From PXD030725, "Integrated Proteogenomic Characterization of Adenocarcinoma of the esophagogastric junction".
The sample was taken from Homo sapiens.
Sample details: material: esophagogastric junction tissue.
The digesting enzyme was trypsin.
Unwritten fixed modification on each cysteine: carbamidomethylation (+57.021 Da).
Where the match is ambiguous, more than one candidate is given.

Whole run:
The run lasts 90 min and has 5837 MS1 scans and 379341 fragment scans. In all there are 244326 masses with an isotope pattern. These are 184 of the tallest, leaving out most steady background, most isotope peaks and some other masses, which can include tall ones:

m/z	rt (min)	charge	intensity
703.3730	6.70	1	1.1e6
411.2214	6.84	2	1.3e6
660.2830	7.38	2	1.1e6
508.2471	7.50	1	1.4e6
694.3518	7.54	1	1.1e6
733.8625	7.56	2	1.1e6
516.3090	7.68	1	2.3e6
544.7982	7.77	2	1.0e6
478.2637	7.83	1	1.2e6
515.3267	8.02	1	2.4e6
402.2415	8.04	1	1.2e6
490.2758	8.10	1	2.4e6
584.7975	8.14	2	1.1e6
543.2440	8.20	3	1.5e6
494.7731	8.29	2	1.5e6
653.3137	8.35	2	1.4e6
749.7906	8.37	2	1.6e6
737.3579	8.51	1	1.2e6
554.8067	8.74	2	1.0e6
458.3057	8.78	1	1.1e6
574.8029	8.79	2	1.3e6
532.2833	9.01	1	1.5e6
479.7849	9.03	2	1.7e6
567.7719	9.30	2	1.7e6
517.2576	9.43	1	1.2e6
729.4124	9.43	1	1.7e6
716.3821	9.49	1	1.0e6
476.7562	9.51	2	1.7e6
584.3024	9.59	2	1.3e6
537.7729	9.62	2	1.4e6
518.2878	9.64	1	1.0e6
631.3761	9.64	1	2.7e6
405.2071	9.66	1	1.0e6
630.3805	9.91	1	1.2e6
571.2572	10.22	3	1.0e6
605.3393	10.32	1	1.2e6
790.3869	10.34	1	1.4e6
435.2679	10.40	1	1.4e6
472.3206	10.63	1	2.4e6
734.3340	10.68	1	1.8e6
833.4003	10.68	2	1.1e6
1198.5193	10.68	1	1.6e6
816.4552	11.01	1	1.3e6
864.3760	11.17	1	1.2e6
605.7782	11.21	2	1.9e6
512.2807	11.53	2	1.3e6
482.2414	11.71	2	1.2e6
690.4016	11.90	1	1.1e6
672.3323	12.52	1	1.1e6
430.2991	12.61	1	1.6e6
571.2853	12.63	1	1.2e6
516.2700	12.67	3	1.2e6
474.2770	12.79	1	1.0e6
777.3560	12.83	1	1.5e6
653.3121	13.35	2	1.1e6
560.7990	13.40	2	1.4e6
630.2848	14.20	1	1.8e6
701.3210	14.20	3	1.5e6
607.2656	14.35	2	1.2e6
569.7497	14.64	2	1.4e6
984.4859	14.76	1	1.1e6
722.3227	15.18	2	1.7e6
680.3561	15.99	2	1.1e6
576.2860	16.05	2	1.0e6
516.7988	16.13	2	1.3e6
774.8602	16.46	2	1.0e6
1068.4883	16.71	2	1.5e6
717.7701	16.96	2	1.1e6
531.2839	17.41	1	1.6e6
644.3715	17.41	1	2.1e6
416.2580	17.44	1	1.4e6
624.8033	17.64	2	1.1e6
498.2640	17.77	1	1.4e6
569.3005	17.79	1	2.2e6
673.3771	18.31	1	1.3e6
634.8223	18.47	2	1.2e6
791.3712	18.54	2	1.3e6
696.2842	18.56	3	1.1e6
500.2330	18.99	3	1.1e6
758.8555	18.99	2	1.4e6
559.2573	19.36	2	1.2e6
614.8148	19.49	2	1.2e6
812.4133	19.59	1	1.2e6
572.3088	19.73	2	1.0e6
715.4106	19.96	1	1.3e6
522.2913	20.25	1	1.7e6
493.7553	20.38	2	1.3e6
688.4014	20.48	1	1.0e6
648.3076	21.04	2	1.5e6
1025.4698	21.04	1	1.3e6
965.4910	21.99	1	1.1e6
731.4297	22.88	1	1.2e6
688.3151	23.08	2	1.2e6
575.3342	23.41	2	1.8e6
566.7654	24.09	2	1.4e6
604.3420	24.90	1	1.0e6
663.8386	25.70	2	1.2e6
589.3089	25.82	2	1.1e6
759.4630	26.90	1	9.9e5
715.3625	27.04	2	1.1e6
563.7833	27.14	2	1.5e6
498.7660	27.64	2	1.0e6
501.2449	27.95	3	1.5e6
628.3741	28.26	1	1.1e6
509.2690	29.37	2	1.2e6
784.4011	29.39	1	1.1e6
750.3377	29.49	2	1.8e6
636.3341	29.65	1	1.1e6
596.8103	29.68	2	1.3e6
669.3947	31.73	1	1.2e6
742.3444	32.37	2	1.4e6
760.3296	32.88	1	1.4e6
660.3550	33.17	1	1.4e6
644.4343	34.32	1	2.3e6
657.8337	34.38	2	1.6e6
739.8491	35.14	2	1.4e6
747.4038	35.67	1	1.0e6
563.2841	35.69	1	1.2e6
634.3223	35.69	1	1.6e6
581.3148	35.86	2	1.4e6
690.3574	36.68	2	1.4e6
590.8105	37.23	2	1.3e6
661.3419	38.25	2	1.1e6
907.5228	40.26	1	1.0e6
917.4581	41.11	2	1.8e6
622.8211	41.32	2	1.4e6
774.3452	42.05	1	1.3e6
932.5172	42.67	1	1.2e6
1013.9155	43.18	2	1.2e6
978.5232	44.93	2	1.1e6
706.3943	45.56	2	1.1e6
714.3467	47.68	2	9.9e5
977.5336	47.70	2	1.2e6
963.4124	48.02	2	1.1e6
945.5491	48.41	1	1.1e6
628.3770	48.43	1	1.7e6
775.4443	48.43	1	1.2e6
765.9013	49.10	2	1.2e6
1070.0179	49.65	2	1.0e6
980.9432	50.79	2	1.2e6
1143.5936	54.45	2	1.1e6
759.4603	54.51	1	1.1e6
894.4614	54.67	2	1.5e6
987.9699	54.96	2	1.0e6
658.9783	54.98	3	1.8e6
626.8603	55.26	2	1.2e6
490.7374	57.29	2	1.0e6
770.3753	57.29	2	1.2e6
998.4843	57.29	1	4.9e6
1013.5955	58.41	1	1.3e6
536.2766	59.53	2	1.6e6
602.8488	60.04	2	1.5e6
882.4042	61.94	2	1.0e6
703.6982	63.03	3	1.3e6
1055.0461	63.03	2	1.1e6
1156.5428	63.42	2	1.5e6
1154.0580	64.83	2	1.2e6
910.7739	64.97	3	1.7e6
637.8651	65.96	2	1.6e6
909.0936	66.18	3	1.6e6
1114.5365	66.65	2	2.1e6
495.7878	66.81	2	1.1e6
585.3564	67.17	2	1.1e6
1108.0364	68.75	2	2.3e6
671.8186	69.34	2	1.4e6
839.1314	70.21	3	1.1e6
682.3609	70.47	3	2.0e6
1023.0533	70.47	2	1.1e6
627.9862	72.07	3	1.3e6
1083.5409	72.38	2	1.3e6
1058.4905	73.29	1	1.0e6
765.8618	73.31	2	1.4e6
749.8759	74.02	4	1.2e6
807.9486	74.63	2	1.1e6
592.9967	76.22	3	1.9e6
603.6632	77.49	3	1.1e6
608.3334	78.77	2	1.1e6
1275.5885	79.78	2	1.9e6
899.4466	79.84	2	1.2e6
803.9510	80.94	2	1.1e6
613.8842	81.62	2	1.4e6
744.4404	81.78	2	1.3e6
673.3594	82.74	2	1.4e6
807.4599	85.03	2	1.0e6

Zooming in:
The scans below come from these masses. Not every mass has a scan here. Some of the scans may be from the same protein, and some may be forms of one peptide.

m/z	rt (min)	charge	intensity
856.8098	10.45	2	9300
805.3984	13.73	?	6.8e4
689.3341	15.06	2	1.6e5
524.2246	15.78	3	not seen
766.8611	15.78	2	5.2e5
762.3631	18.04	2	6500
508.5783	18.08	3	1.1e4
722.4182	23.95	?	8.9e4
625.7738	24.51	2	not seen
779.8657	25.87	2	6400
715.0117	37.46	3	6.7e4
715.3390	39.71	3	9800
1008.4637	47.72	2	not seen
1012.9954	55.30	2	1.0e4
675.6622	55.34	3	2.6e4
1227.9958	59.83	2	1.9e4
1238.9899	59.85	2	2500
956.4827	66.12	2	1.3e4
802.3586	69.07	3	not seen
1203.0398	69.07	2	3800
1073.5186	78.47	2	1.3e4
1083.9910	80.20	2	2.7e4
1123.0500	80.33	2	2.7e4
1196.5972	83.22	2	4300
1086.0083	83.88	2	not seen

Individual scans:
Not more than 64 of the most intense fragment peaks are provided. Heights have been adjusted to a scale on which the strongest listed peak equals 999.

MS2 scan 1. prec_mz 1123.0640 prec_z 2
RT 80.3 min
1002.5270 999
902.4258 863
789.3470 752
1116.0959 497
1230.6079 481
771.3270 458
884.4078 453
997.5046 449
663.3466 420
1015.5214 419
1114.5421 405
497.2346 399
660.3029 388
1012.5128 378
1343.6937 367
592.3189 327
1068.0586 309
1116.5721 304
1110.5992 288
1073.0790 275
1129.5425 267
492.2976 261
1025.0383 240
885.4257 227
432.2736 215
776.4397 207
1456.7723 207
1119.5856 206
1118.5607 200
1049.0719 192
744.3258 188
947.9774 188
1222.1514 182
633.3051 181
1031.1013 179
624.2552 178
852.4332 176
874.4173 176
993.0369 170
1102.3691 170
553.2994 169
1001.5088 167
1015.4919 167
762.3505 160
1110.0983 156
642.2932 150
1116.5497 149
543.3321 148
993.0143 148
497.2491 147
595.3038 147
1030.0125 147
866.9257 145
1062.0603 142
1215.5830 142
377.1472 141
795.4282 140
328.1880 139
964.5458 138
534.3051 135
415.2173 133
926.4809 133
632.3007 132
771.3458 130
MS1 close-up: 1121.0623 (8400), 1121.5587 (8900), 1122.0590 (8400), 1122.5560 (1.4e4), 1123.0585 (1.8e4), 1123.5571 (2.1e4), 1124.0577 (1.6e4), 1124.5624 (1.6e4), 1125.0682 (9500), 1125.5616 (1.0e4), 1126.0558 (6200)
Peptide candidates: {"SVFYYEILNNPELACTLAK": "very high"}
Source protein: 14-3-3 protein theta (YWHAQ, P27348)
Peak assignments: 432.2736 = y4, 592.3189 = y5 +C, 663.3466 = y6 +A, 776.4397 = y7 +L, 1002.5270 = y9 +PE, 1116.5721 = y10 +N, 1230.6079 = y11 +N, 1343.6937 = y12 +L, 1456.7723 = y13 +I, 1030.0125 = y17++, 497.2346 = b4, 660.3029 = b5 +Y, 789.3470 = b6 +E, 902.4258 = b7 +I, 1015.5214 = b8 +L, 1129.5425 = b9 +N, 947.9774 = y16-NH3++, 642.2932 = b5-H2O, 771.3270 = b6-H2O, 884.4078 = b7-H2O, 997.5046 = b8-H2O, 1114.5421 = p-NH3++

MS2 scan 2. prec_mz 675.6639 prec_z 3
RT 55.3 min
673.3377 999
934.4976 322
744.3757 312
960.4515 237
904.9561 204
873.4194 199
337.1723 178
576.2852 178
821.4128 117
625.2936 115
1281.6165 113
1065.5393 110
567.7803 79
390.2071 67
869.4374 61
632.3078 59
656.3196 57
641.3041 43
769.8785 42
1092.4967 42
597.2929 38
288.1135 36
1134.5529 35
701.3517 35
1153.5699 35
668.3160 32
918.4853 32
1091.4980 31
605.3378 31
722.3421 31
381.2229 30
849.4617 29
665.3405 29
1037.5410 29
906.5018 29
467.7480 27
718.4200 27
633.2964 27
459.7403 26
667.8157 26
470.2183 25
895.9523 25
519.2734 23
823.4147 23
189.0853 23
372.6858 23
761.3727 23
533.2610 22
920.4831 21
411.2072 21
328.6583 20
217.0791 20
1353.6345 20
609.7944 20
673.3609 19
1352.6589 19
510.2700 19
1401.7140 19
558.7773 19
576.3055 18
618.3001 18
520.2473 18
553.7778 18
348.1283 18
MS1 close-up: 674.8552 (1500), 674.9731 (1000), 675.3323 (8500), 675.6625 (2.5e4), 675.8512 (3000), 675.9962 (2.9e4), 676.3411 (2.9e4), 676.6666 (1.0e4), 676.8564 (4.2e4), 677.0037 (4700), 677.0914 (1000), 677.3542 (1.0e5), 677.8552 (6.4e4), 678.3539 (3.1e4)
Peptide candidates: {"SEASLHPVLMSEAPWNTR": "very high"}
Source protein: Actin-like protein 6A (ACTL6A, O96019)
Peak assignments: 390.2071 = y3 +NTR, 576.2852 = y4 +W, 673.3377 = y5 +P, 337.1723 = y5++, 744.3757 = y6 +A, 372.6858 = y6++, 873.4194 = y7 +E, 960.4515 = y8 +S, 1091.4980 = y9 +M, 869.4374 = y15++, 904.9561 = y16++ +A, 217.0791 = b2 +SE, 288.1135 = b3 +A, 625.2936 = b6 +SLH, 722.3421 = b7 +P, 821.4128 = b8 +V, 411.2072 = b8++, 934.4976 = b9 +L, 467.7480 = b9++, 1065.5393 = b10 +M, 1281.6165 = b12 +SE, 641.3041 = b12++, 1352.6589 = b13 +A, 656.3196 = y5-NH3, 328.6583 = y5-NH3++, 895.9523 = y16-H2O++, 470.2183 = b5-H2O, 1134.5529 = b11-H2O, 567.7803 = b11-H2O++, 632.3078 = b12-H2O++, 667.8157 = b13-H2O++, 189.0853 = a2, 597.2929 = a6, 906.5018 = a9, 1037.5410 = a10, 668.3160 = b13-H2O++ 13C, 1092.4967 = y9 13C

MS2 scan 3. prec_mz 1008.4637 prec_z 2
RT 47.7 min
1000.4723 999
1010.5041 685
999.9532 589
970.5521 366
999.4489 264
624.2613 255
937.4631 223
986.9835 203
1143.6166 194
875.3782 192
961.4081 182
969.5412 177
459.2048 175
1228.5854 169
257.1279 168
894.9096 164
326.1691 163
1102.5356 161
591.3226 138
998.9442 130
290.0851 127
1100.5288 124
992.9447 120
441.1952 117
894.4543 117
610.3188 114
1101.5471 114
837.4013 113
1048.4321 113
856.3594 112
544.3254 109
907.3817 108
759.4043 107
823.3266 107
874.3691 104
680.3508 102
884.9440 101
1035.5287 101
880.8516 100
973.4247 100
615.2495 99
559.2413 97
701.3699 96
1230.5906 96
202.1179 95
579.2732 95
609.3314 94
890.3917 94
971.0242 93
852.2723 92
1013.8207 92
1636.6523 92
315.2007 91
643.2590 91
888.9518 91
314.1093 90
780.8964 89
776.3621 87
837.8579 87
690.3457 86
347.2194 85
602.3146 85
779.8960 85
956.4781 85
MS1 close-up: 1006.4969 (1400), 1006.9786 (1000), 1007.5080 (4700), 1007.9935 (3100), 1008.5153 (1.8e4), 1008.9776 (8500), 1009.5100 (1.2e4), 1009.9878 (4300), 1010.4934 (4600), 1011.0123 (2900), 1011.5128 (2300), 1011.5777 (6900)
Peptide candidates: {"Q(+0.98)TIDNSQGAYQEAFDISK": "moderate", "QTIDN(+0.98)SQGAYQEAFDISK": "very low"}
These differ only in where the modification sits.
Source protein: 14-3-3 protein theta (YWHAQ, P27348)
Peak assignments (first sequence): 609.3314 = y5, 680.3508 = y6 +A, 937.4631 = y8 +QE, 1100.5288 = y9 +Y, 1228.5854 = y11 +GA, 459.2048 = b4, 591.3226 = y5-H2O, 326.1691 = b3-H2O, 441.1952 = b4-H2O, 643.2590 = b6-NH3, 999.4489 = p-H2O++, 999.9532 = p-NH3++

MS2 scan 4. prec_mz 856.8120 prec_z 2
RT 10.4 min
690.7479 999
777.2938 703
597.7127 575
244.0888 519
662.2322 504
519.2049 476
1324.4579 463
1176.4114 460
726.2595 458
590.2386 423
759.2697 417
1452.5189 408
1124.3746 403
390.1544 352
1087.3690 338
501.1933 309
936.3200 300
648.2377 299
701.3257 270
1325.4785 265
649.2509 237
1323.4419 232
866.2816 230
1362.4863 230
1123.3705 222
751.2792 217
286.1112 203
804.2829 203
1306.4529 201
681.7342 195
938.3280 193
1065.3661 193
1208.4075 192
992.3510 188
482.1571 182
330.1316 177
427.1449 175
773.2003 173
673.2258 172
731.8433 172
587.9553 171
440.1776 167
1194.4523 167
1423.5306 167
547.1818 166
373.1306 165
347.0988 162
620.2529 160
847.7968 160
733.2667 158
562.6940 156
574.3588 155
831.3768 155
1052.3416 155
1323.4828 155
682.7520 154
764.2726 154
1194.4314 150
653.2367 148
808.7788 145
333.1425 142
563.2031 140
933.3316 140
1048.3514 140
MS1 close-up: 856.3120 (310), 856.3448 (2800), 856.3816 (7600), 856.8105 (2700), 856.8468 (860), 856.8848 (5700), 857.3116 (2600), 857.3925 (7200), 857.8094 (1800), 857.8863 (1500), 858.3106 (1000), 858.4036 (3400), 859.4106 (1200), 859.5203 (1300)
Peptide candidates: {"TSDSAGEECDAAEGAEN": "very high"}
Source protein: 14-3-3 protein theta (YWHAQ, P27348)
Peak assignments: 333.1425 = y3 +AEN, 390.1544 = y4 +G, 590.2386 = y6 +AE, 936.3200 = y9 +CDA, 1065.3661 = y10 +E, 519.2049 = b6, 648.2377 = b7 +E, 777.2938 = b8 +E, 1052.3416 = b10 +CD, 1123.3705 = b11 +A, 1194.4314 = b12 +A, 1323.4828 = b13 +E, 244.0888 = y2-H2O, 1048.3514 = y10-NH3, 373.1306 = b4-H2O, 501.1933 = b6-H2O, 759.2697 = b8-H2O, 1176.4114 = b12-H2O, 1362.4863 = b14-H2O, 620.2529 = a7, 847.7968 = p-H2O++, 347.0988 = internal CDA

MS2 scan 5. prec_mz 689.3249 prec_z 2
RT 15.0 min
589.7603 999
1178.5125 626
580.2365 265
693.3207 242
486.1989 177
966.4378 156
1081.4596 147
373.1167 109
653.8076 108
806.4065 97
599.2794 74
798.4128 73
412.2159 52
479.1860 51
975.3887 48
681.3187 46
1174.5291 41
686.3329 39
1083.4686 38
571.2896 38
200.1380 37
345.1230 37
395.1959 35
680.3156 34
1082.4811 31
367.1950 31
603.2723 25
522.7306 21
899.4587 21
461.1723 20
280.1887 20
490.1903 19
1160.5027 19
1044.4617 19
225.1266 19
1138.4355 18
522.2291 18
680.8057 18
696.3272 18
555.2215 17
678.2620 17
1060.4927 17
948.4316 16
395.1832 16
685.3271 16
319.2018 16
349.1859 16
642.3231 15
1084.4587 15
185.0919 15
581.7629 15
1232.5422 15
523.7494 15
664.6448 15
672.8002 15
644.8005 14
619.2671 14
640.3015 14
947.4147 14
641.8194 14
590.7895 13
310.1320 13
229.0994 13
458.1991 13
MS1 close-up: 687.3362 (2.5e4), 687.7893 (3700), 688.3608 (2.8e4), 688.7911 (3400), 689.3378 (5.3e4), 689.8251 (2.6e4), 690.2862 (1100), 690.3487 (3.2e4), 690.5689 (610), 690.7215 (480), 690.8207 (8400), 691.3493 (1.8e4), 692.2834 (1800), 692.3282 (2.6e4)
Peptide candidates: none found

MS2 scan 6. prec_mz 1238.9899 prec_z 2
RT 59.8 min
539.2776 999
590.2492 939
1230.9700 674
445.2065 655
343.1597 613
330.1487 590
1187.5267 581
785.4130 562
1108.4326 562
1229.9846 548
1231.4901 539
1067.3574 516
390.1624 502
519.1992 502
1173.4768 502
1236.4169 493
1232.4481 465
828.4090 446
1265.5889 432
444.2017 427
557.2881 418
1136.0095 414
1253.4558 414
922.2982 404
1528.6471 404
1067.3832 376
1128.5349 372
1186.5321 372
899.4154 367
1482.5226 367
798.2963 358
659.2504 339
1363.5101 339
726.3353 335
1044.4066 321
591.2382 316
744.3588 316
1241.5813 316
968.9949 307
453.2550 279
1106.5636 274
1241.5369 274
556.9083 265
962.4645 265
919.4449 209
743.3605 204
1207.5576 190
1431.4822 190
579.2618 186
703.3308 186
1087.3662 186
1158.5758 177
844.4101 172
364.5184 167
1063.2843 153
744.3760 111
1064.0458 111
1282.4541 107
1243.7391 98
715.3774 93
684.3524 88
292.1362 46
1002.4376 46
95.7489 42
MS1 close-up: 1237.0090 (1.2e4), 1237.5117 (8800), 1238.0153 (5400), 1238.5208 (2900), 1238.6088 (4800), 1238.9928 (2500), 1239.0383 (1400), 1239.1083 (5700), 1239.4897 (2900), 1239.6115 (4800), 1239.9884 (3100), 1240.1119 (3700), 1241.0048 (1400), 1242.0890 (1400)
Peptide candidates: {"DNLTLWTSDSAGEECDAAEGAEN with a sodium ion in place of a proton (+21.982 Da) (unlocalised)": "high"}
Source protein: 14-3-3 protein theta (YWHAQ, P27348)
Peak assignments: 390.1624 = y4, 519.1992 = y5 +E, 590.2492 = y6 +A, 798.2963 = y8 +D(+21.98)A, 1087.3662 = y10 +EC, 1431.4822 = y14, 343.1597 = b3 +DNL, 444.2017 = b4 +T, 557.2881 = b5 +L, 743.3605 = b6 +W, 844.4101 = b7 +T, 539.2776 = b5-H2O, 726.3353 = b6-NH3, 1186.5321 = b11-H2O, 1187.5267 = b11-NH3, 1229.9846 = p-H2O++

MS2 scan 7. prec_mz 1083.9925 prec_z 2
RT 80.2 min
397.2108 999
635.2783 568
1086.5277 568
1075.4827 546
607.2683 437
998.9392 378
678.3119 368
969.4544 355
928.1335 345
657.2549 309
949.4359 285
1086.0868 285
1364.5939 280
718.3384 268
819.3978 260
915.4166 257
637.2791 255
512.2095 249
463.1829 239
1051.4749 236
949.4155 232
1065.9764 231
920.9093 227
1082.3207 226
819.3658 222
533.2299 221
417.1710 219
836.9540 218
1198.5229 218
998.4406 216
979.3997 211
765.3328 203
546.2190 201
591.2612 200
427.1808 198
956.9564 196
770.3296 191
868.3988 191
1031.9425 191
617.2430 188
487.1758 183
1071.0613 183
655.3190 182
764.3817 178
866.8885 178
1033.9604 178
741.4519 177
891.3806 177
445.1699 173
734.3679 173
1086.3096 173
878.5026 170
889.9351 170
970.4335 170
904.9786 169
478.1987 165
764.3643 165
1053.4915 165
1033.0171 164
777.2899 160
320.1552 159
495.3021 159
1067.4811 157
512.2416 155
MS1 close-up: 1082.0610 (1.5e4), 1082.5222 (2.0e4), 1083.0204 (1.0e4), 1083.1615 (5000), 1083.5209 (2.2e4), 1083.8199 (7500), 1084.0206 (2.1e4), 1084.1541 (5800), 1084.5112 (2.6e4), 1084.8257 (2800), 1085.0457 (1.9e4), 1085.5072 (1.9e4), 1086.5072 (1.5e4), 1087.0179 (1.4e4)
Peptide candidates: no peptide assigned

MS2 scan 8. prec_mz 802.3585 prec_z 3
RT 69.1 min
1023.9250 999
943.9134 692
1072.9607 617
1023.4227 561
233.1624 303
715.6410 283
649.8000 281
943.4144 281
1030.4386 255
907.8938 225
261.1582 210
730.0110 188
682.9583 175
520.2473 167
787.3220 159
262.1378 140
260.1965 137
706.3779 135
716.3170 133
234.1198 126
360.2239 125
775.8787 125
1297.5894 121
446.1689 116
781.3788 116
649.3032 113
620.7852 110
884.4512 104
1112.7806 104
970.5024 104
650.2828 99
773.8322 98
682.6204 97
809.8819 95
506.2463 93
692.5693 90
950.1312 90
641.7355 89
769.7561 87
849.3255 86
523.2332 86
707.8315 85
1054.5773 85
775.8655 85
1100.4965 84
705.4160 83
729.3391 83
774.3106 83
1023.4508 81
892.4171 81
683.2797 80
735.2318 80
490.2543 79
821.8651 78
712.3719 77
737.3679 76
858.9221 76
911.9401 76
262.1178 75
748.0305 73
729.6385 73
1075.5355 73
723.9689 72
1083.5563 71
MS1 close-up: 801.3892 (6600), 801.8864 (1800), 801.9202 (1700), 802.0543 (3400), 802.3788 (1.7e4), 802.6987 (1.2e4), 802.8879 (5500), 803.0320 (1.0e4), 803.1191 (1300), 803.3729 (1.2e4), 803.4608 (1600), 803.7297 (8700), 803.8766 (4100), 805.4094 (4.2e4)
Peptide candidates: {"FLVCADCEIGPIGWHCLDDK": "very high"}
Source protein: Guanine nucleotide exchange factor MSS4 (RABIF, P47224)
Peak assignments: 262.1378 = y2 +DK, 490.2543 = y4 +LD, 650.2828 = y5 +C, 1030.4386 = y8 +GWH, 620.7852 = y10++ +PI, 1297.5894 = y11 +G, 649.3032 = y11++, 907.8938 = y15++, 943.4144 = y16++ +A, 1023.4227 = y17++ +C, 682.6204 = y17+++, 1072.9607 = y18++ +V, 715.6410 = y18+++, 261.1582 = b2 +FL, 360.2239 = b3 +V, 233.1624 = a2, 446.1689 = internal VCAD, 682.9583 = y17+++ 13C, 1023.9250 = y17++ 13C

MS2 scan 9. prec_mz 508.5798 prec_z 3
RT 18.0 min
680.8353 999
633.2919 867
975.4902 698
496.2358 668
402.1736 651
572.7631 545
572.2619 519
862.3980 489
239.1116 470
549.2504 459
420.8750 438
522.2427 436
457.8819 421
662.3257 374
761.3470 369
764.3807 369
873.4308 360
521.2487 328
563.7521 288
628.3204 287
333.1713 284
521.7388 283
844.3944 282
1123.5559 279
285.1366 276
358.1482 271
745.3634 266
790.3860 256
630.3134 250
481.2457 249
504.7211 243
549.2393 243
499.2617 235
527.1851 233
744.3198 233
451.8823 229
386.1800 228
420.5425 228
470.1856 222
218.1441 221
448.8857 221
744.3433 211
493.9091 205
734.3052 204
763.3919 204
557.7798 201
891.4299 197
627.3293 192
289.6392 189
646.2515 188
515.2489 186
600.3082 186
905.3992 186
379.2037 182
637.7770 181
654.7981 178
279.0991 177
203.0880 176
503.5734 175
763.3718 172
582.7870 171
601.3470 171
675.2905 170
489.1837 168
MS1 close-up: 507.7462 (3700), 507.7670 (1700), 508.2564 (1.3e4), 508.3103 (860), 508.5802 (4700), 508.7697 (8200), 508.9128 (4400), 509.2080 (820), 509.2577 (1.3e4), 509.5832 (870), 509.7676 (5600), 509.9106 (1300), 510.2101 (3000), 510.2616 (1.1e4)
Peptide candidates: {"YTHFLTQHYDAK": "very high"}
Source protein: Angiogenin (ANG, P03950)
Peak assignments: 218.1441 = y2 +AK, 333.1713 = y3 +D, 496.2358 = y4 +Y, 633.2919 = y5 +H, 761.3470 = y6 +Q, 862.3980 = y7 +T, 975.4902 = y8 +L, 630.3134 = y10++ +HF, 420.5425 = y10+++, 680.8353 = y11++ +T, 402.1736 = b3 +YTH, 549.2504 = b4 +F, 662.3257 = b5 +L, 763.3718 = b6 +T, 891.4299 = b7 +Q, 744.3198 = y6-NH3, 844.3944 = y7-H2O, 745.3634 = b6-H2O, 873.4308 = b7-H2O, 521.2487 = a4, 386.1800 = internal THF, 499.2617 = internal THFL

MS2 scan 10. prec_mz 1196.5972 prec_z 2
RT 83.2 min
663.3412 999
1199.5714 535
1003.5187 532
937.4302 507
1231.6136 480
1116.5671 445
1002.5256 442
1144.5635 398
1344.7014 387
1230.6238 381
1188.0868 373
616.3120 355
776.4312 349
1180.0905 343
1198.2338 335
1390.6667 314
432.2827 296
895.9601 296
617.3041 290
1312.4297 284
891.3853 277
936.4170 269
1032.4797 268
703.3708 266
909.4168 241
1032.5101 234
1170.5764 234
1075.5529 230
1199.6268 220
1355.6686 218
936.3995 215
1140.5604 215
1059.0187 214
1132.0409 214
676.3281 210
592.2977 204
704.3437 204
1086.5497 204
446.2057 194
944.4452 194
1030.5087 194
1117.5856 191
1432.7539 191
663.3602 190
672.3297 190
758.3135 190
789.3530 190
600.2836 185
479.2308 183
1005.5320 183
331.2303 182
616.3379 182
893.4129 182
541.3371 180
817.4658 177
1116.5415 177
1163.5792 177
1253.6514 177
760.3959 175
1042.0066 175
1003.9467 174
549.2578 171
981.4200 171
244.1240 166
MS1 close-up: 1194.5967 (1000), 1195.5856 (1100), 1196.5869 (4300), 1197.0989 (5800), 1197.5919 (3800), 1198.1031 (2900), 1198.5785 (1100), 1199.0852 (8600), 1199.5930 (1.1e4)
Compared with scan 1, the neutral mass is about 147.07 Da heavier. Recurring here: scan 1's y4, y6, y7, y9, y10 and y11. Moved by the same mass: that scan's b6 to 936.4170 (b7 here).
Peptide candidates: {"FSVFYYEILNNPELACTLAK": "high"}
Source protein: 14-3-3 protein theta (YWHAQ, P27348)
Peak assignments: 331.2303 = y3 +LAK, 432.2827 = y4 +T, 663.3412 = y6 +AC, 776.4312 = y7 +L, 1002.5256 = y9 +PE, 1116.5671 = y10 +N, 1230.6238 = y11 +N, 936.4170 = b7, 1390.6667 = b11, 789.3530 = b6-H2O, 1144.5635 = b9-H2O, 1188.0868 = p-NH3++, 446.2057 = internal LACT

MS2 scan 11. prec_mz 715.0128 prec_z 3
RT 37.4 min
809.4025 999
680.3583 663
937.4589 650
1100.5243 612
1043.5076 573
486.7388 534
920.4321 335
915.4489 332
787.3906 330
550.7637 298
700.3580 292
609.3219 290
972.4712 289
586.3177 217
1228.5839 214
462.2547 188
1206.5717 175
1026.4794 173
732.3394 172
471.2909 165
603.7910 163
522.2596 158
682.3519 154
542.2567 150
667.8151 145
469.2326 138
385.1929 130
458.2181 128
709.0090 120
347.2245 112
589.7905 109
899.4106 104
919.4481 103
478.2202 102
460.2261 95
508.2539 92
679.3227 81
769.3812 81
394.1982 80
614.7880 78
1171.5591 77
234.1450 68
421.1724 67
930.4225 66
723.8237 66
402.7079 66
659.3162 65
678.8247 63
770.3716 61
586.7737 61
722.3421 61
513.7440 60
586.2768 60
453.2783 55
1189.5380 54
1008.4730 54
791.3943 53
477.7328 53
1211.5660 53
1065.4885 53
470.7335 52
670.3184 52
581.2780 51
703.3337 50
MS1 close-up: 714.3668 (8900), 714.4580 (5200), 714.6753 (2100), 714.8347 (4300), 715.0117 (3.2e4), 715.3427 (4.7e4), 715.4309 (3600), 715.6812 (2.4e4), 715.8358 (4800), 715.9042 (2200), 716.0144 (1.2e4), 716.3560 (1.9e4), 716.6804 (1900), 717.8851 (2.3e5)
Peptide candidates: {"KQTIDNSQGAYQEAFDISK": "very high"}
Source protein: 14-3-3 protein theta (YWHAQ, P27348)
Peak assignments: 234.1450 = y2 +SK, 347.2245 = y3 +I, 462.2547 = y4 +D, 609.3219 = y5 +F, 680.3583 = y6 +A, 809.4025 = y7 +E, 937.4589 = y8 +Q, 469.2326 = y8++, 1100.5243 = y9 +Y, 550.7637 = y9++, 1171.5591 = y10 +A, 586.2768 = y10++, 1228.5839 = y11 +G, 614.7880 = y11++, 678.8247 = y12++ +Q, 722.3421 = y13++ +S, 471.2909 = b4, 586.3177 = b5 +D, 700.3580 = b6 +N, 787.3906 = b7 +S, 394.1982 = b7++, 915.4489 = b8 +Q, 972.4712 = b9 +G, 486.7388 = b9++, 1043.5076 = b10 +A, 522.2596 = b10++, 1206.5717 = b11 +Y, 603.7910 = b11++, 667.8151 = b12++ +Q, 732.3394 = b13++ +E, 791.3943 = y7-H2O, 919.4481 = y8-H2O, 920.4321 = y8-NH3, 460.2261 = y8-H2O++, 542.2567 = y9-NH3++, 453.2783 = b4-H2O, 682.3519 = b6-H2O, 769.3812 = b7-H2O, 770.3716 = b7-NH3, 385.1929 = b7-H2O++, 477.7328 = b9-H2O++, 1026.4794 = b10-NH3, 513.7440 = b10-NH3++, 1189.5380 = b11-NH3, 723.8237 = b13-NH3++, 709.0090 = p-H2O+++, 421.1724 = internal YQE, 586.7737 = y10++ 13C, 679.3227 = y12++ 13C

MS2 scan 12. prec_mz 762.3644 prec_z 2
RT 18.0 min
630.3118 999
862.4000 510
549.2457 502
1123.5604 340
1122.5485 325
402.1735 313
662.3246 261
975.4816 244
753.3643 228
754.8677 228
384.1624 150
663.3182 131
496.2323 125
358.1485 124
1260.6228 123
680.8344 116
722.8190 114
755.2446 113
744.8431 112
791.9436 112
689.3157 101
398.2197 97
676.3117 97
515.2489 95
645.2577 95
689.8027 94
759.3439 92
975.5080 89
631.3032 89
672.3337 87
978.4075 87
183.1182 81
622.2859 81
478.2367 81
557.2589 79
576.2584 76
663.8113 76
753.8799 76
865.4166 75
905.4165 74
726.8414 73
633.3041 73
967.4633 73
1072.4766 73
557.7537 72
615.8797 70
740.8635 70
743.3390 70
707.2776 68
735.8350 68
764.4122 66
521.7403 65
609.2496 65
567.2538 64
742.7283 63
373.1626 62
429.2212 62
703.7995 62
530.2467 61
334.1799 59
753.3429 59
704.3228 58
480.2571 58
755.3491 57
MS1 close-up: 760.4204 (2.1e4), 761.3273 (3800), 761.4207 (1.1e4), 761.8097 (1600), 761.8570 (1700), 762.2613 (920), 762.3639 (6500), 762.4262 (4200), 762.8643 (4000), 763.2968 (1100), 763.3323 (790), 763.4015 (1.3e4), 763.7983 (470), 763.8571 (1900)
The same neutral mass as scan 9, in a different charge state and at about the same time. The peaks in common include scan 9's b4, b5, y4, y5, y7, y8, y10++ and y11++.
Peptide candidates: {"YTHFLTQHYDAK": "very high"}
Source protein: Angiogenin (ANG, P03950)
Peak assignments: 496.2323 = y4, 633.3041 = y5 +H, 862.4000 = y7 +TQ, 975.4816 = y8 +L, 1122.5485 = y9 +F, 630.3118 = y10++ +H, 680.8344 = y11++ +T, 402.1735 = b3 +YTH, 549.2457 = b4 +F, 662.3246 = b5 +L, 689.3157 = b11++, 478.2367 = y4-H2O, 743.3390 = y6-H2O, 672.3337 = y11-NH3++, 384.1624 = b3-H2O, 753.3643 = p-H2O++, 480.2571 = internal LTQH, 1123.5604 = y9 13C

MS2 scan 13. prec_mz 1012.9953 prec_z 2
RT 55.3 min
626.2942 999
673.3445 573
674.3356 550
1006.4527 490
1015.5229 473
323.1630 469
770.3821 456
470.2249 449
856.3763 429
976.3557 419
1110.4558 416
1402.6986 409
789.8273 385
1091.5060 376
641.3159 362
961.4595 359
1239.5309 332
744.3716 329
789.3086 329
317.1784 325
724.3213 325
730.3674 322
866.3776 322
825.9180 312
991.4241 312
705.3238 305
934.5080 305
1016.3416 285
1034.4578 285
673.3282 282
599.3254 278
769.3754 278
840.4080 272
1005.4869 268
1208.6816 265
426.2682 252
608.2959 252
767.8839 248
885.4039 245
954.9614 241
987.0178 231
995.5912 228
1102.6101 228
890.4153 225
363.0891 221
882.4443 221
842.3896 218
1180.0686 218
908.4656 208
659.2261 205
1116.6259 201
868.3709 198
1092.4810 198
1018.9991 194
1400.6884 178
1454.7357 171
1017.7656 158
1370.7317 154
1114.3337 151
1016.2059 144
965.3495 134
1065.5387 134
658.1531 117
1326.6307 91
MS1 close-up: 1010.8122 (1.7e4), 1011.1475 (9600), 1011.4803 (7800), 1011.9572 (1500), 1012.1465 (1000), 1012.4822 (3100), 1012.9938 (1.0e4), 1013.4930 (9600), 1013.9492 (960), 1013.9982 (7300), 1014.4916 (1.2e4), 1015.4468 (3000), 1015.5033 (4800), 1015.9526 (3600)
Same neutral mass as scan 2, in a different charge state and at about the same time. The peaks in common include scan 2's b9, b10, b12++, y5, y6 and y9.
Peptide candidates: {"SEASLHPVLMSEAPWNTR": "high"}
Source protein: Actin-like protein 6A (ACTL6A, O96019)
Peak assignments: 673.3445 = y5, 744.3716 = y6 +A, 1091.5060 = y9 +MSE, 1400.6884 = y12 +PVL, 769.3754 = y13++ +H, 825.9180 = y14++ +L, 934.5080 = b9, 1065.5387 = b10 +M, 641.3159 = b12++ +SE, 470.2249 = b5-H2O

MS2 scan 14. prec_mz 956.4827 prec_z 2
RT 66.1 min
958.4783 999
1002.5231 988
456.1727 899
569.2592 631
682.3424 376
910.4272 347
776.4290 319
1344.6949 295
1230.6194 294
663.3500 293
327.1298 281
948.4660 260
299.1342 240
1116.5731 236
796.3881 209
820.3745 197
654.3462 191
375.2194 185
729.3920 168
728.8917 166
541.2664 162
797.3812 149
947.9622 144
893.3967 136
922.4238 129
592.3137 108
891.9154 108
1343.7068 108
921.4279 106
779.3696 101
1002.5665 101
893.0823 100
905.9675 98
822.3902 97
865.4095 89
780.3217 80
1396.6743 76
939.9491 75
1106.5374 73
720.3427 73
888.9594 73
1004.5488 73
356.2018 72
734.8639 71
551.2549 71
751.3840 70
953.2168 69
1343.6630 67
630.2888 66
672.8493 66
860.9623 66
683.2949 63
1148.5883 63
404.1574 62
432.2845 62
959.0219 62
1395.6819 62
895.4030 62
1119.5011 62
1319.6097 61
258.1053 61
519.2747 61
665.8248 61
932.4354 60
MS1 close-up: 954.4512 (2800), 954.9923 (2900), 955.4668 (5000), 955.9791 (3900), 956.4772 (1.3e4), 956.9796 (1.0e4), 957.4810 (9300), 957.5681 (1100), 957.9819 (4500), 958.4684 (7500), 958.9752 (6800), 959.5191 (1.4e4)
Relative to scan 1, this peptide measures about 333.16 Da lighter. Shared peaks include that scan's y4, y5, y6, y7, y9, y10, y11 and y12. Shifted by that mass: scan 1's b6 to 456.1727 (b3 here), b7 to 569.2592 (b4 here), b8 to 682.3424 (b5 here), b9 to 796.3881 (b6 here).
Peptide candidates: {"YYEILNNPELACTLAK": "very high"}
Source protein: 14-3-3 protein theta (YWHAQ, P27348)
Peak assignments: 432.2845 = y4, 592.3137 = y5 +C, 663.3500 = y6 +A, 776.4290 = y7 +L, 1002.5231 = y9 +PE, 1116.5731 = y10 +N, 1230.6194 = y11 +N, 1343.7068 = y12 +L, 728.8917 = y13++ +I, 327.1298 = b2 +YY, 456.1727 = b3 +E, 569.2592 = b4 +I, 682.3424 = b5 +L, 796.3881 = b6 +N, 910.4272 = b7 +N, 551.2549 = b4-H2O, 779.3696 = b6-NH3, 893.3967 = b7-NH3, 1119.5011 = b9-NH3, 299.1342 = a2, 541.2664 = a4, 654.3462 = a5, 947.9622 = p-NH3++, 729.3920 = y13++ 13C, 948.4660 = p-NH3++ 13C

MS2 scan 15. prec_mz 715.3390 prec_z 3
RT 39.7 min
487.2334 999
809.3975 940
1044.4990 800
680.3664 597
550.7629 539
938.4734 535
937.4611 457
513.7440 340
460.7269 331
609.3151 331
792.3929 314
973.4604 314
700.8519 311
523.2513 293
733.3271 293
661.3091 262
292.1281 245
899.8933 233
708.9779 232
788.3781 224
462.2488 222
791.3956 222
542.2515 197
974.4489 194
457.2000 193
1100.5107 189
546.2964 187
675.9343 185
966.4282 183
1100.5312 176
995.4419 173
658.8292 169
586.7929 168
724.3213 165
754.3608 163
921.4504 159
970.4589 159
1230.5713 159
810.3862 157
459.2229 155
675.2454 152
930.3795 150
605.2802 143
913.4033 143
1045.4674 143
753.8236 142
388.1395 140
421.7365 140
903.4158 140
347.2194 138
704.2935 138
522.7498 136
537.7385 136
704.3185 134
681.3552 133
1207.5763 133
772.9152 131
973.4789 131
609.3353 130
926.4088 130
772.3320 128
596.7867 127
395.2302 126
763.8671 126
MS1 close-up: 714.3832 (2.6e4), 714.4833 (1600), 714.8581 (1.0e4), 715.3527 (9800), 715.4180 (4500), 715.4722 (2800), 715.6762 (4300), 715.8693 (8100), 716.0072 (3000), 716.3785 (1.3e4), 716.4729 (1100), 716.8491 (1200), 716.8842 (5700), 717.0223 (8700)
Against scan 11, this peptide measures about 0.98 Da heavier. Recurring here: scan 11's y4, y5, y6, y7, y8, y9 and y9++. Moved by the same mass, divided by the ion's charge: scan 11's b7 to 788.3781, b9 to 973.4604, b9++ to 487.2334, b10 to 1044.4990, b10++ to 522.7498.
Peptide candidates: {"KQTIDN(+0.98)SQGAYQEAFDISK": "moderate", "KQ(+0.98)TIDNSQGAYQEAFDISK": "very low"}
These differ only in where the modification sits.
Source protein: 14-3-3 protein theta (YWHAQ, P27348)
Peak assignments (first sequence): 462.2488 = y4, 609.3151 = y5 +F, 680.3664 = y6 +A, 809.3975 = y7 +E, 937.4611 = y8 +Q, 1100.5312 = y9 +Y, 550.7629 = y9++, 788.3781 = b7, 973.4604 = b9 +QG, 487.2334 = b9++, 1044.4990 = b10 +A, 522.7498 = b10++, 1207.5763 = b11 +Y, 791.3956 = y7-H2O, 792.3929 = y7-NH3, 460.7269 = y8-NH3++, 542.2515 = y9-NH3++, 513.7440 = b10-H2O++, 724.3213 = b13-NH3++, 292.1281 = internal YQ

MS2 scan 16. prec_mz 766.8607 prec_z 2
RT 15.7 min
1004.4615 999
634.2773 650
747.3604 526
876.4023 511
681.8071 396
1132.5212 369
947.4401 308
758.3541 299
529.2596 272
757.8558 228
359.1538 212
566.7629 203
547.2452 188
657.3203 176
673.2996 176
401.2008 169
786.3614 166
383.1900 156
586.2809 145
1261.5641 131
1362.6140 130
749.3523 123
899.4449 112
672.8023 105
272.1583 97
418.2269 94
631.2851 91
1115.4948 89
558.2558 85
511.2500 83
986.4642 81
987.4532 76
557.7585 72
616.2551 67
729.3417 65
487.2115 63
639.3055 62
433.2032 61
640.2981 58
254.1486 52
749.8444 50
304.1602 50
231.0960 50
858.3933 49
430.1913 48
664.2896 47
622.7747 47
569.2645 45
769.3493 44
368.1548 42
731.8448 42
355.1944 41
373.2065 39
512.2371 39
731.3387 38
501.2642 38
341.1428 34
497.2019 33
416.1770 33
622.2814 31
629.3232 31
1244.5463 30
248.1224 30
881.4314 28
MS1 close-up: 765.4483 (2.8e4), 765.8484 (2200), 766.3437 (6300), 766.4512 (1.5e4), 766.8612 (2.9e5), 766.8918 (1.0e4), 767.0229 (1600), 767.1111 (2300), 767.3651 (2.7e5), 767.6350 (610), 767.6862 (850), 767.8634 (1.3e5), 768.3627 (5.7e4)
Peptide candidates: {"AVTEQGAELSNEER": "very high"}
Source protein: 14-3-3 protein theta (YWHAQ, P27348)
Peak assignments: 304.1602 = y2 +ER, 433.2032 = y3 +E, 547.2452 = y4 +N, 634.2773 = y5 +S, 747.3604 = y6 +L, 876.4023 = y7 +E, 947.4401 = y8 +A, 1004.4615 = y9 +G, 1132.5212 = y10 +Q, 566.7629 = y10++, 1261.5641 = y11 +E, 631.2851 = y11++, 1362.6140 = y12 +T, 681.8071 = y12++, 731.3387 = y13++ +V, 272.1583 = b3 +AVT, 401.2008 = b4 +E, 529.2596 = b5 +Q, 586.2809 = b6 +G, 657.3203 = b7 +A, 786.3614 = b8 +E, 899.4449 = b9 +L, 416.1770 = y3-NH3, 858.3933 = y7-H2O, 430.1913 = y7-NH3++, 1115.4948 = y10-NH3, 557.7585 = y10-H2O++, 558.2558 = y10-NH3++, 622.2814 = y11-H2O++, 622.7747 = y11-NH3++, 672.8023 = y12-H2O++, 673.2996 = y12-NH3++, 254.1486 = b3-H2O, 383.1900 = b4-H2O, 511.2500 = b5-H2O, 512.2371 = b5-NH3, 639.3055 = b7-H2O, 640.2981 = b7-NH3, 881.4314 = b9-H2O, 373.2065 = a4, 501.2642 = a5, 629.3232 = a7, 757.8558 = p-H2O++, 758.3541 = p-NH3++, 231.0960 = internal TE, 341.1428 = internal TEQ-H2O, 359.1538 = internal TEQ, 731.8448 = y13++ 13C

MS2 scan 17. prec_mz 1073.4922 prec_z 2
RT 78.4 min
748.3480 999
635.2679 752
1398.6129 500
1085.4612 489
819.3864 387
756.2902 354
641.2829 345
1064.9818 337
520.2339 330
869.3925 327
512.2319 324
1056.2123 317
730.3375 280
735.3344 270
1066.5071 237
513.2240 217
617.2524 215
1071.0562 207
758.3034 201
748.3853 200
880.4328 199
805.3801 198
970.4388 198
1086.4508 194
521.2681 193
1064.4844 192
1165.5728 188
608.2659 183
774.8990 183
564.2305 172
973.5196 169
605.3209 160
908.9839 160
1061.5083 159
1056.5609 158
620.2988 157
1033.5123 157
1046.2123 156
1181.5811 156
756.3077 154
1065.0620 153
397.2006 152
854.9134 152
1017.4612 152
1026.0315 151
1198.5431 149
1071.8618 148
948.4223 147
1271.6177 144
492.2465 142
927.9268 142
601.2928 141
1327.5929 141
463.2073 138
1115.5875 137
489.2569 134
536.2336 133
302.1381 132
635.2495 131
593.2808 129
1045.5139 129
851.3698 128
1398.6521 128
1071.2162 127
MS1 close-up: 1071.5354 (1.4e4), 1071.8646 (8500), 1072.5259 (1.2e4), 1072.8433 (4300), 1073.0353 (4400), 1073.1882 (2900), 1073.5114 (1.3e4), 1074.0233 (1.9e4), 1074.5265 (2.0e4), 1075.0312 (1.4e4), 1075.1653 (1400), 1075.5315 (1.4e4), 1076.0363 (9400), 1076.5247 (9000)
Peptide candidates: {"TAFDEAIAELDTLN(+0.98)EDSYK": "very high"}
Source protein: 14-3-3 protein theta (YWHAQ, P27348)
Peak assignments: 397.2006 = y3 +SYK, 512.2319 = y4 +D, 641.2829 = y5 +E, 756.3077 = y6 +N(+0.98), 869.3925 = y7 +L, 970.4388 = y8 +T, 1085.4612 = y9 +D, 1198.5431 = y10 +L, 1327.5929 = y11 +E, 1398.6129 = y12 +A, 564.2305 = b5, 635.2679 = b6 +A, 748.3480 = b7 +I, 819.3864 = b8 +A, 948.4223 = b9 +E, 1061.5083 = b10 +L, 851.3698 = y7-H2O, 617.2524 = b6-H2O, 730.3375 = b7-H2O, 536.2336 = a5, 1033.5123 = a10, 1064.4844 = p-H2O++, 1064.9818 = p-NH3++

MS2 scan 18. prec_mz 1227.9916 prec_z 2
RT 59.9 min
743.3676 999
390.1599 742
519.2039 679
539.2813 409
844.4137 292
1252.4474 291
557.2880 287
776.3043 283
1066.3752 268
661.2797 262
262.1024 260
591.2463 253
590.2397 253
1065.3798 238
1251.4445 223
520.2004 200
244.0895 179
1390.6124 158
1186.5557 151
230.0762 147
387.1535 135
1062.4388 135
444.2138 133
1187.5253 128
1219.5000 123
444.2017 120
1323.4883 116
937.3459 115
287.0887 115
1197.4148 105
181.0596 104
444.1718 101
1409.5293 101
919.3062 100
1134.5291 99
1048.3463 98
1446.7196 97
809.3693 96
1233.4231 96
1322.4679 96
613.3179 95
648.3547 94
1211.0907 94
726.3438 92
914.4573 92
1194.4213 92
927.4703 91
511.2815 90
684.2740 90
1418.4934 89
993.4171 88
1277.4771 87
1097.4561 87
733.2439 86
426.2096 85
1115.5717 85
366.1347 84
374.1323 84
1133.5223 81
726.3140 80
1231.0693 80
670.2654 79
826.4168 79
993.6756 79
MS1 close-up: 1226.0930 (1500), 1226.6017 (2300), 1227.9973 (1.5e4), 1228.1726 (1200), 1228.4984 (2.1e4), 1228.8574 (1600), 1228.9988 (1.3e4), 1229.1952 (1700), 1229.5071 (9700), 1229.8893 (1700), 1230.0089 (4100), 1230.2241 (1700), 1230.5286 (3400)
Compared with scan 6, the neutral mass is about 22.00 Da lighter. Shared peaks include that scan's b5, b6, b7, y4, y5 and y6. Shifted by that mass: scan 6's y8 to 776.3043, y10 to 1065.3798.
Peptide candidates: {"DNLTLWTSDSAGEECDAAEGAEN": "very high"}
Source protein: 14-3-3 protein theta (YWHAQ, P27348)
Peak assignments: 262.1024 = y2 +EN, 390.1599 = y4 +GA, 519.2039 = y5 +E, 590.2397 = y6 +A, 661.2797 = y7 +A, 776.3043 = y8 +D, 1065.3798 = y10 +EC, 1194.4213 = y11 +E, 1251.4445 = y12 +G, 1322.4679 = y13 +A, 1409.5293 = y14 +S, 230.0762 = b2 +DN, 444.2138 = b4 +LT, 557.2880 = b5 +L, 743.3676 = b6 +W, 844.4137 = b7 +T, 1133.5223 = b10 +SDS, 1390.6124 = b13 +AGE, 244.0895 = y2-H2O, 919.3062 = y9-NH3, 1048.3463 = y10-NH3, 1233.4231 = y12-H2O, 539.2813 = b5-H2O, 726.3438 = b6-NH3, 826.4168 = b7-H2O, 1186.5557 = b11-H2O, 1187.5253 = b11-NH3, 1219.5000 = p-NH3++, 387.1535 = internal AGEE, 1066.3752 = y10 13C, 1134.5291 = b10 13C, 1252.4474 = y12 13C

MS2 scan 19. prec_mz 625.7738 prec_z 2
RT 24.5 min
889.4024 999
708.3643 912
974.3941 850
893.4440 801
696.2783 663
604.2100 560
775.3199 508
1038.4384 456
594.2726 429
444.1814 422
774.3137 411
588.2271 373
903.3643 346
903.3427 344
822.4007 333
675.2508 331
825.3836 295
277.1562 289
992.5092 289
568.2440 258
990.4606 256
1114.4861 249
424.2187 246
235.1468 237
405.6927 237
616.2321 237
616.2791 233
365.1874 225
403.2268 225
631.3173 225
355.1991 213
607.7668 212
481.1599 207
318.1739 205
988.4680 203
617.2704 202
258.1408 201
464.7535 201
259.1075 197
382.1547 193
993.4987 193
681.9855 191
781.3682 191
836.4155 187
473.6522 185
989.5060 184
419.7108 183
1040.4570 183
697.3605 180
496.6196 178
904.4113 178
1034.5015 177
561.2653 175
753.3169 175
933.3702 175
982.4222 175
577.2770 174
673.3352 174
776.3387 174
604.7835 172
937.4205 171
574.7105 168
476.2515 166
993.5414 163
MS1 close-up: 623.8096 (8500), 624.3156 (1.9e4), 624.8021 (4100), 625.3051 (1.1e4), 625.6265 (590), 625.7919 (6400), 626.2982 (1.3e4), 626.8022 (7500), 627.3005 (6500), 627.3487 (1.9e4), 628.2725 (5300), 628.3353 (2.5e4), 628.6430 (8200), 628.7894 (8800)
Peptide candidates: {"YLAEVACGD(-18.01)DR": "low", "YLAEVACGDD(-18.01)R": "low"}
These differ only in where the modification sits.
Source protein: 14-3-3 protein theta (YWHAQ, P27348)
Peak assignments (first sequence): 444.1814 = y4, 604.2100 = y5 +C, 675.2508 = y6 +A, 774.3137 = y7 +V, 903.3643 = y8 +E, 974.3941 = y9 +A, 277.1562 = b2 +YL, 617.2704 = p-NH3++

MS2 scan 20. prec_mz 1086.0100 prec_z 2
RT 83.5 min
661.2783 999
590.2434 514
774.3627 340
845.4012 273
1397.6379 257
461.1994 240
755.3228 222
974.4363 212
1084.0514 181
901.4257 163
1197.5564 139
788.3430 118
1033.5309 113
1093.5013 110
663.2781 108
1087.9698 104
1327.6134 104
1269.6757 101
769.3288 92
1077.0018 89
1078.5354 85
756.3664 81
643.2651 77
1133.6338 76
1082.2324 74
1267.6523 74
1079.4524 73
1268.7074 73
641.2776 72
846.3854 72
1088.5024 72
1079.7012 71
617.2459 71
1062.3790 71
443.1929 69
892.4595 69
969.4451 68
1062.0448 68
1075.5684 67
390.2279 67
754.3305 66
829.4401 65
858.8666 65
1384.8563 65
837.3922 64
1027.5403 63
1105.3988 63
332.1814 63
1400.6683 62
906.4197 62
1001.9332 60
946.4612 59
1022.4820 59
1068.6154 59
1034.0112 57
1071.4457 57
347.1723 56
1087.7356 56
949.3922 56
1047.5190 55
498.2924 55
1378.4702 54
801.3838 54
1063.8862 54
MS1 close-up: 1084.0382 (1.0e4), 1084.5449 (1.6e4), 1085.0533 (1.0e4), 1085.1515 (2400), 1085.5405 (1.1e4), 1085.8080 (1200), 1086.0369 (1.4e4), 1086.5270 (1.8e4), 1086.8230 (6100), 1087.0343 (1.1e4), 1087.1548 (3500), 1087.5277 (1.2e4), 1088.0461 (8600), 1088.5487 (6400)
Peptide candidates: {"(+26.02)-TAFDEAIAELDTLNEDSYK": "high"}
Source protein: 14-3-3 protein theta (YWHAQ, P27348)
Peak assignments: 641.2776 = y5, 755.3228 = y6 +N, 969.4451 = y8 +TL, 1197.5564 = y10 +LD, 1397.6379 = y12 +AE, 1022.4820 = y18++, 461.1994 = b4, 590.2434 = b5 +E, 661.2783 = b6 +A, 774.3627 = b7 +I, 845.4012 = b8 +A, 974.4363 = b9 +E, 443.1929 = b4-H2O, 643.2651 = b6-H2O, 1077.0018 = p-H2O++

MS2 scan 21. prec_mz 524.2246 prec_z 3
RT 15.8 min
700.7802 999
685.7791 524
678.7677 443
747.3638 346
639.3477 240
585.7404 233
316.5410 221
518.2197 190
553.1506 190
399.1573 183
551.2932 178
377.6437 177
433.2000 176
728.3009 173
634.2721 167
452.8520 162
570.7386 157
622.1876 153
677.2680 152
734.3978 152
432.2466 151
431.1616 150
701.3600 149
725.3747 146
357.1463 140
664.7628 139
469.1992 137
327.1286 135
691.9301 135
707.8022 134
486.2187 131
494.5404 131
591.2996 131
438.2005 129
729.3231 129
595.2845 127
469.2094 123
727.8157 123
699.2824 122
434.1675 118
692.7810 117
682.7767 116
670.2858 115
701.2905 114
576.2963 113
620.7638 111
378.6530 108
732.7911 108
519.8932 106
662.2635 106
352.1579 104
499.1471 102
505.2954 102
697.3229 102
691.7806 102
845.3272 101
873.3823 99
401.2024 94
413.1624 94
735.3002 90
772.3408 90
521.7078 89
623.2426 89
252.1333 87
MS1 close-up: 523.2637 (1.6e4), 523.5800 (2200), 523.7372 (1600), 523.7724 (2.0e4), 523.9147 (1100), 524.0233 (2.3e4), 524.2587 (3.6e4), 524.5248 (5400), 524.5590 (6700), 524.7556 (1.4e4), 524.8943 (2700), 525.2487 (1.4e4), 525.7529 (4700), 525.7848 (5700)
Peptide candidates: {"AVTEQGAELSNEER with a potassium ion in place of a proton (+37.956 Da) (unlocalised)": "low"}
Source protein: 14-3-3 protein theta (YWHAQ, P27348), if the peptide is right
Peak assignments: 433.2000 = y3 +EER, 634.2721 = y5 +SN, 747.3638 = y6 +L, 521.7078 = y9++ +GAE(+37.96), 585.7404 = y10++ +Q, 700.7802 = y12++ +TE, 401.2024 = b4, 691.7806 = y12-H2O++, 518.2197 = p-H2O+++

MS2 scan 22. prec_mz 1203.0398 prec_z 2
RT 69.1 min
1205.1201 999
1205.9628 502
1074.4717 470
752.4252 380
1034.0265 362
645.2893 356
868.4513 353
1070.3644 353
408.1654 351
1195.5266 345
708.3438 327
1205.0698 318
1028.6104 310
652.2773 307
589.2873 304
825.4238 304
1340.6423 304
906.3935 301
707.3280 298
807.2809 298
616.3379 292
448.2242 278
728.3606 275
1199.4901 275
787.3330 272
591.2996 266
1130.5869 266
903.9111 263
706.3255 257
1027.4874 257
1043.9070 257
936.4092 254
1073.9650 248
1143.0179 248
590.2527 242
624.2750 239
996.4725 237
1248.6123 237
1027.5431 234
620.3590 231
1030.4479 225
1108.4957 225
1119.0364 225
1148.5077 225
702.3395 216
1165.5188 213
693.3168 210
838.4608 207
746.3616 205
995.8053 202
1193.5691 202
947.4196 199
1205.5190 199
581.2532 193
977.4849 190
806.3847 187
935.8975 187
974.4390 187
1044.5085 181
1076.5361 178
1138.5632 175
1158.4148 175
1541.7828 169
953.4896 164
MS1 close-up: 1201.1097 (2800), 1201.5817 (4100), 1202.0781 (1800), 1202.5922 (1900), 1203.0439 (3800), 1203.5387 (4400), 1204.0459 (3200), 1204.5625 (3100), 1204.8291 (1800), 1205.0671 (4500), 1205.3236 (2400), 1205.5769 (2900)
Peptide candidates: {"FLVCADCEIGPIGWHCLDDK": "high"}
Source protein: Guanine nucleotide exchange factor MSS4 (RABIF, P47224)
Peak assignments: 787.3330 = y6, 1030.4479 = y8 +GW, 591.2996 = b5, 706.3255 = b6 +D, 1108.4957 = b9 +CEI, 1165.5188 = b10 +G

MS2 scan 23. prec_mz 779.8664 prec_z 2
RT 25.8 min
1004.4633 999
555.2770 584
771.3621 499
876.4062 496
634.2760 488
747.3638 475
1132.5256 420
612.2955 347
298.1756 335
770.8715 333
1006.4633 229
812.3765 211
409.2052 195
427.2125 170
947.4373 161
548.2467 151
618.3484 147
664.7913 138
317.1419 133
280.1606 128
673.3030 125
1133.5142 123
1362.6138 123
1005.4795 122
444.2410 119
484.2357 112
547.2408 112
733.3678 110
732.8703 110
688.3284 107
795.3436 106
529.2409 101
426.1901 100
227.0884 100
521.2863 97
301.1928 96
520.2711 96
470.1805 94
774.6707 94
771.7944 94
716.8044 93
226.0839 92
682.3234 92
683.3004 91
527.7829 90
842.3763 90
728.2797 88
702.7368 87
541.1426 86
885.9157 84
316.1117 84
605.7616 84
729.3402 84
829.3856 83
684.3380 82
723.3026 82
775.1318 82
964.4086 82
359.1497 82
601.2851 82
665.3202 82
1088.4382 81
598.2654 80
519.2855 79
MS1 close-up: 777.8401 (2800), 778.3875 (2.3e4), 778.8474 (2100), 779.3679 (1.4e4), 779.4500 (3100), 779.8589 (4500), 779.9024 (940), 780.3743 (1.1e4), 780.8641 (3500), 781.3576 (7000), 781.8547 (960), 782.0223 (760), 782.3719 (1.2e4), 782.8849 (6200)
Relative to scan 16, the neutral mass is about 26.01 Da heavier. The peaks in common include that scan's y4, y5, y6, y7, y8, y9, y10 and y12. Shifted by that mass: that scan's b3 to 298.1756, b4 to 427.2125, b5 to 555.2770, b6 to 612.2955, b8 to 812.3765.
Peptide candidates: {"(+26.02)-AVTEQGAELSNEER": "high"}
Source protein: 14-3-3 protein theta (YWHAQ, P27348)
Peak assignments: 547.2408 = y4, 634.2760 = y5 +S, 747.3638 = y6 +L, 876.4062 = y7 +E, 947.4373 = y8 +A, 1004.4633 = y9 +G, 1132.5256 = y10 +Q, 1362.6138 = y12 +TE, 298.1756 = b3 +(+26.02)-AVT, 427.2125 = b4 +E, 555.2770 = b5 +Q, 612.2955 = b6 +G, 812.3765 = b8 +AE, 529.2409 = y4-H2O, 729.3402 = y6-H2O, 673.3030 = y12-NH3++, 280.1606 = b3-H2O, 409.2052 = b4-H2O, 665.3202 = b7-H2O, 795.3436 = b8-NH3, 770.8715 = p-H2O++, 771.3621 = p-NH3++

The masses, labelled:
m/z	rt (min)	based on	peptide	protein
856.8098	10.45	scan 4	TSDSAGEECDAAEGAEN	YWHAQ
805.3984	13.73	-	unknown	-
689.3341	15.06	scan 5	unknown	-
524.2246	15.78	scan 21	AVTEQGAELSNEER + a potassium ion in place of a proton (+37.956 Da) (site open) (only a guess)	YWHAQ, if the peptide is right
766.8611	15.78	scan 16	AVTEQGAELSNEER	YWHAQ
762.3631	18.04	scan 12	YTHFLTQHYDAK	ANG
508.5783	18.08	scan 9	YTHFLTQHYDAK	ANG
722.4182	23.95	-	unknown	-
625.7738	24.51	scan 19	YLAEVACGD(-18.01)DR (site uncertain)	YWHAQ
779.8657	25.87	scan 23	(+26.02)-AVTEQGAELSNEER	YWHAQ
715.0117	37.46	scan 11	KQTIDNSQGAYQEAFDISK	YWHAQ
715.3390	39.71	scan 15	KQTIDN(+0.98)SQGAYQEAFDISK (site uncertain)	YWHAQ
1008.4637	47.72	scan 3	Q(+0.98)TIDNSQGAYQEAFDISK (site uncertain)	YWHAQ
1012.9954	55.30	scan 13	SEASLHPVLMSEAPWNTR	ACTL6A
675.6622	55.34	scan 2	SEASLHPVLMSEAPWNTR	ACTL6A
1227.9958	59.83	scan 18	DNLTLWTSDSAGEECDAAEGAEN	YWHAQ
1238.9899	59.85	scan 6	DNLTLWTSDSAGEECDAAEGAEN and a sodium ion in place of a proton (+21.982 Da), position not fixed by the fragments	YWHAQ
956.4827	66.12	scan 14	YYEILNNPELACTLAK	YWHAQ
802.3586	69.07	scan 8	FLVCADCEIGPIGWHCLDDK	RABIF
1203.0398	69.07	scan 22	FLVCADCEIGPIGWHCLDDK	RABIF
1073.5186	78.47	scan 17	TAFDEAIAELDTLN(+0.98)EDSYK	YWHAQ
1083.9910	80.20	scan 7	unknown	-
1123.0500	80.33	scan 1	SVFYYEILNNPELACTLAK	YWHAQ
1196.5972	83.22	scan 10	FSVFYYEILNNPELACTLAK	YWHAQ
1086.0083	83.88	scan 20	(+26.02)-TAFDEAIAELDTLNEDSYK	YWHAQ

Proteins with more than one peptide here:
- Scans 1, 3, 4, 6, 10, 11, 14, 15, 16, 17, 18, 19, 20 and 23: 10 peptides of 14-3-3 protein theta (YWHAQ, P27348). These scans cover residues 28-41, 128-157, 174-212 and 223-245 of its 245 residues. Scan 21 may belong here too.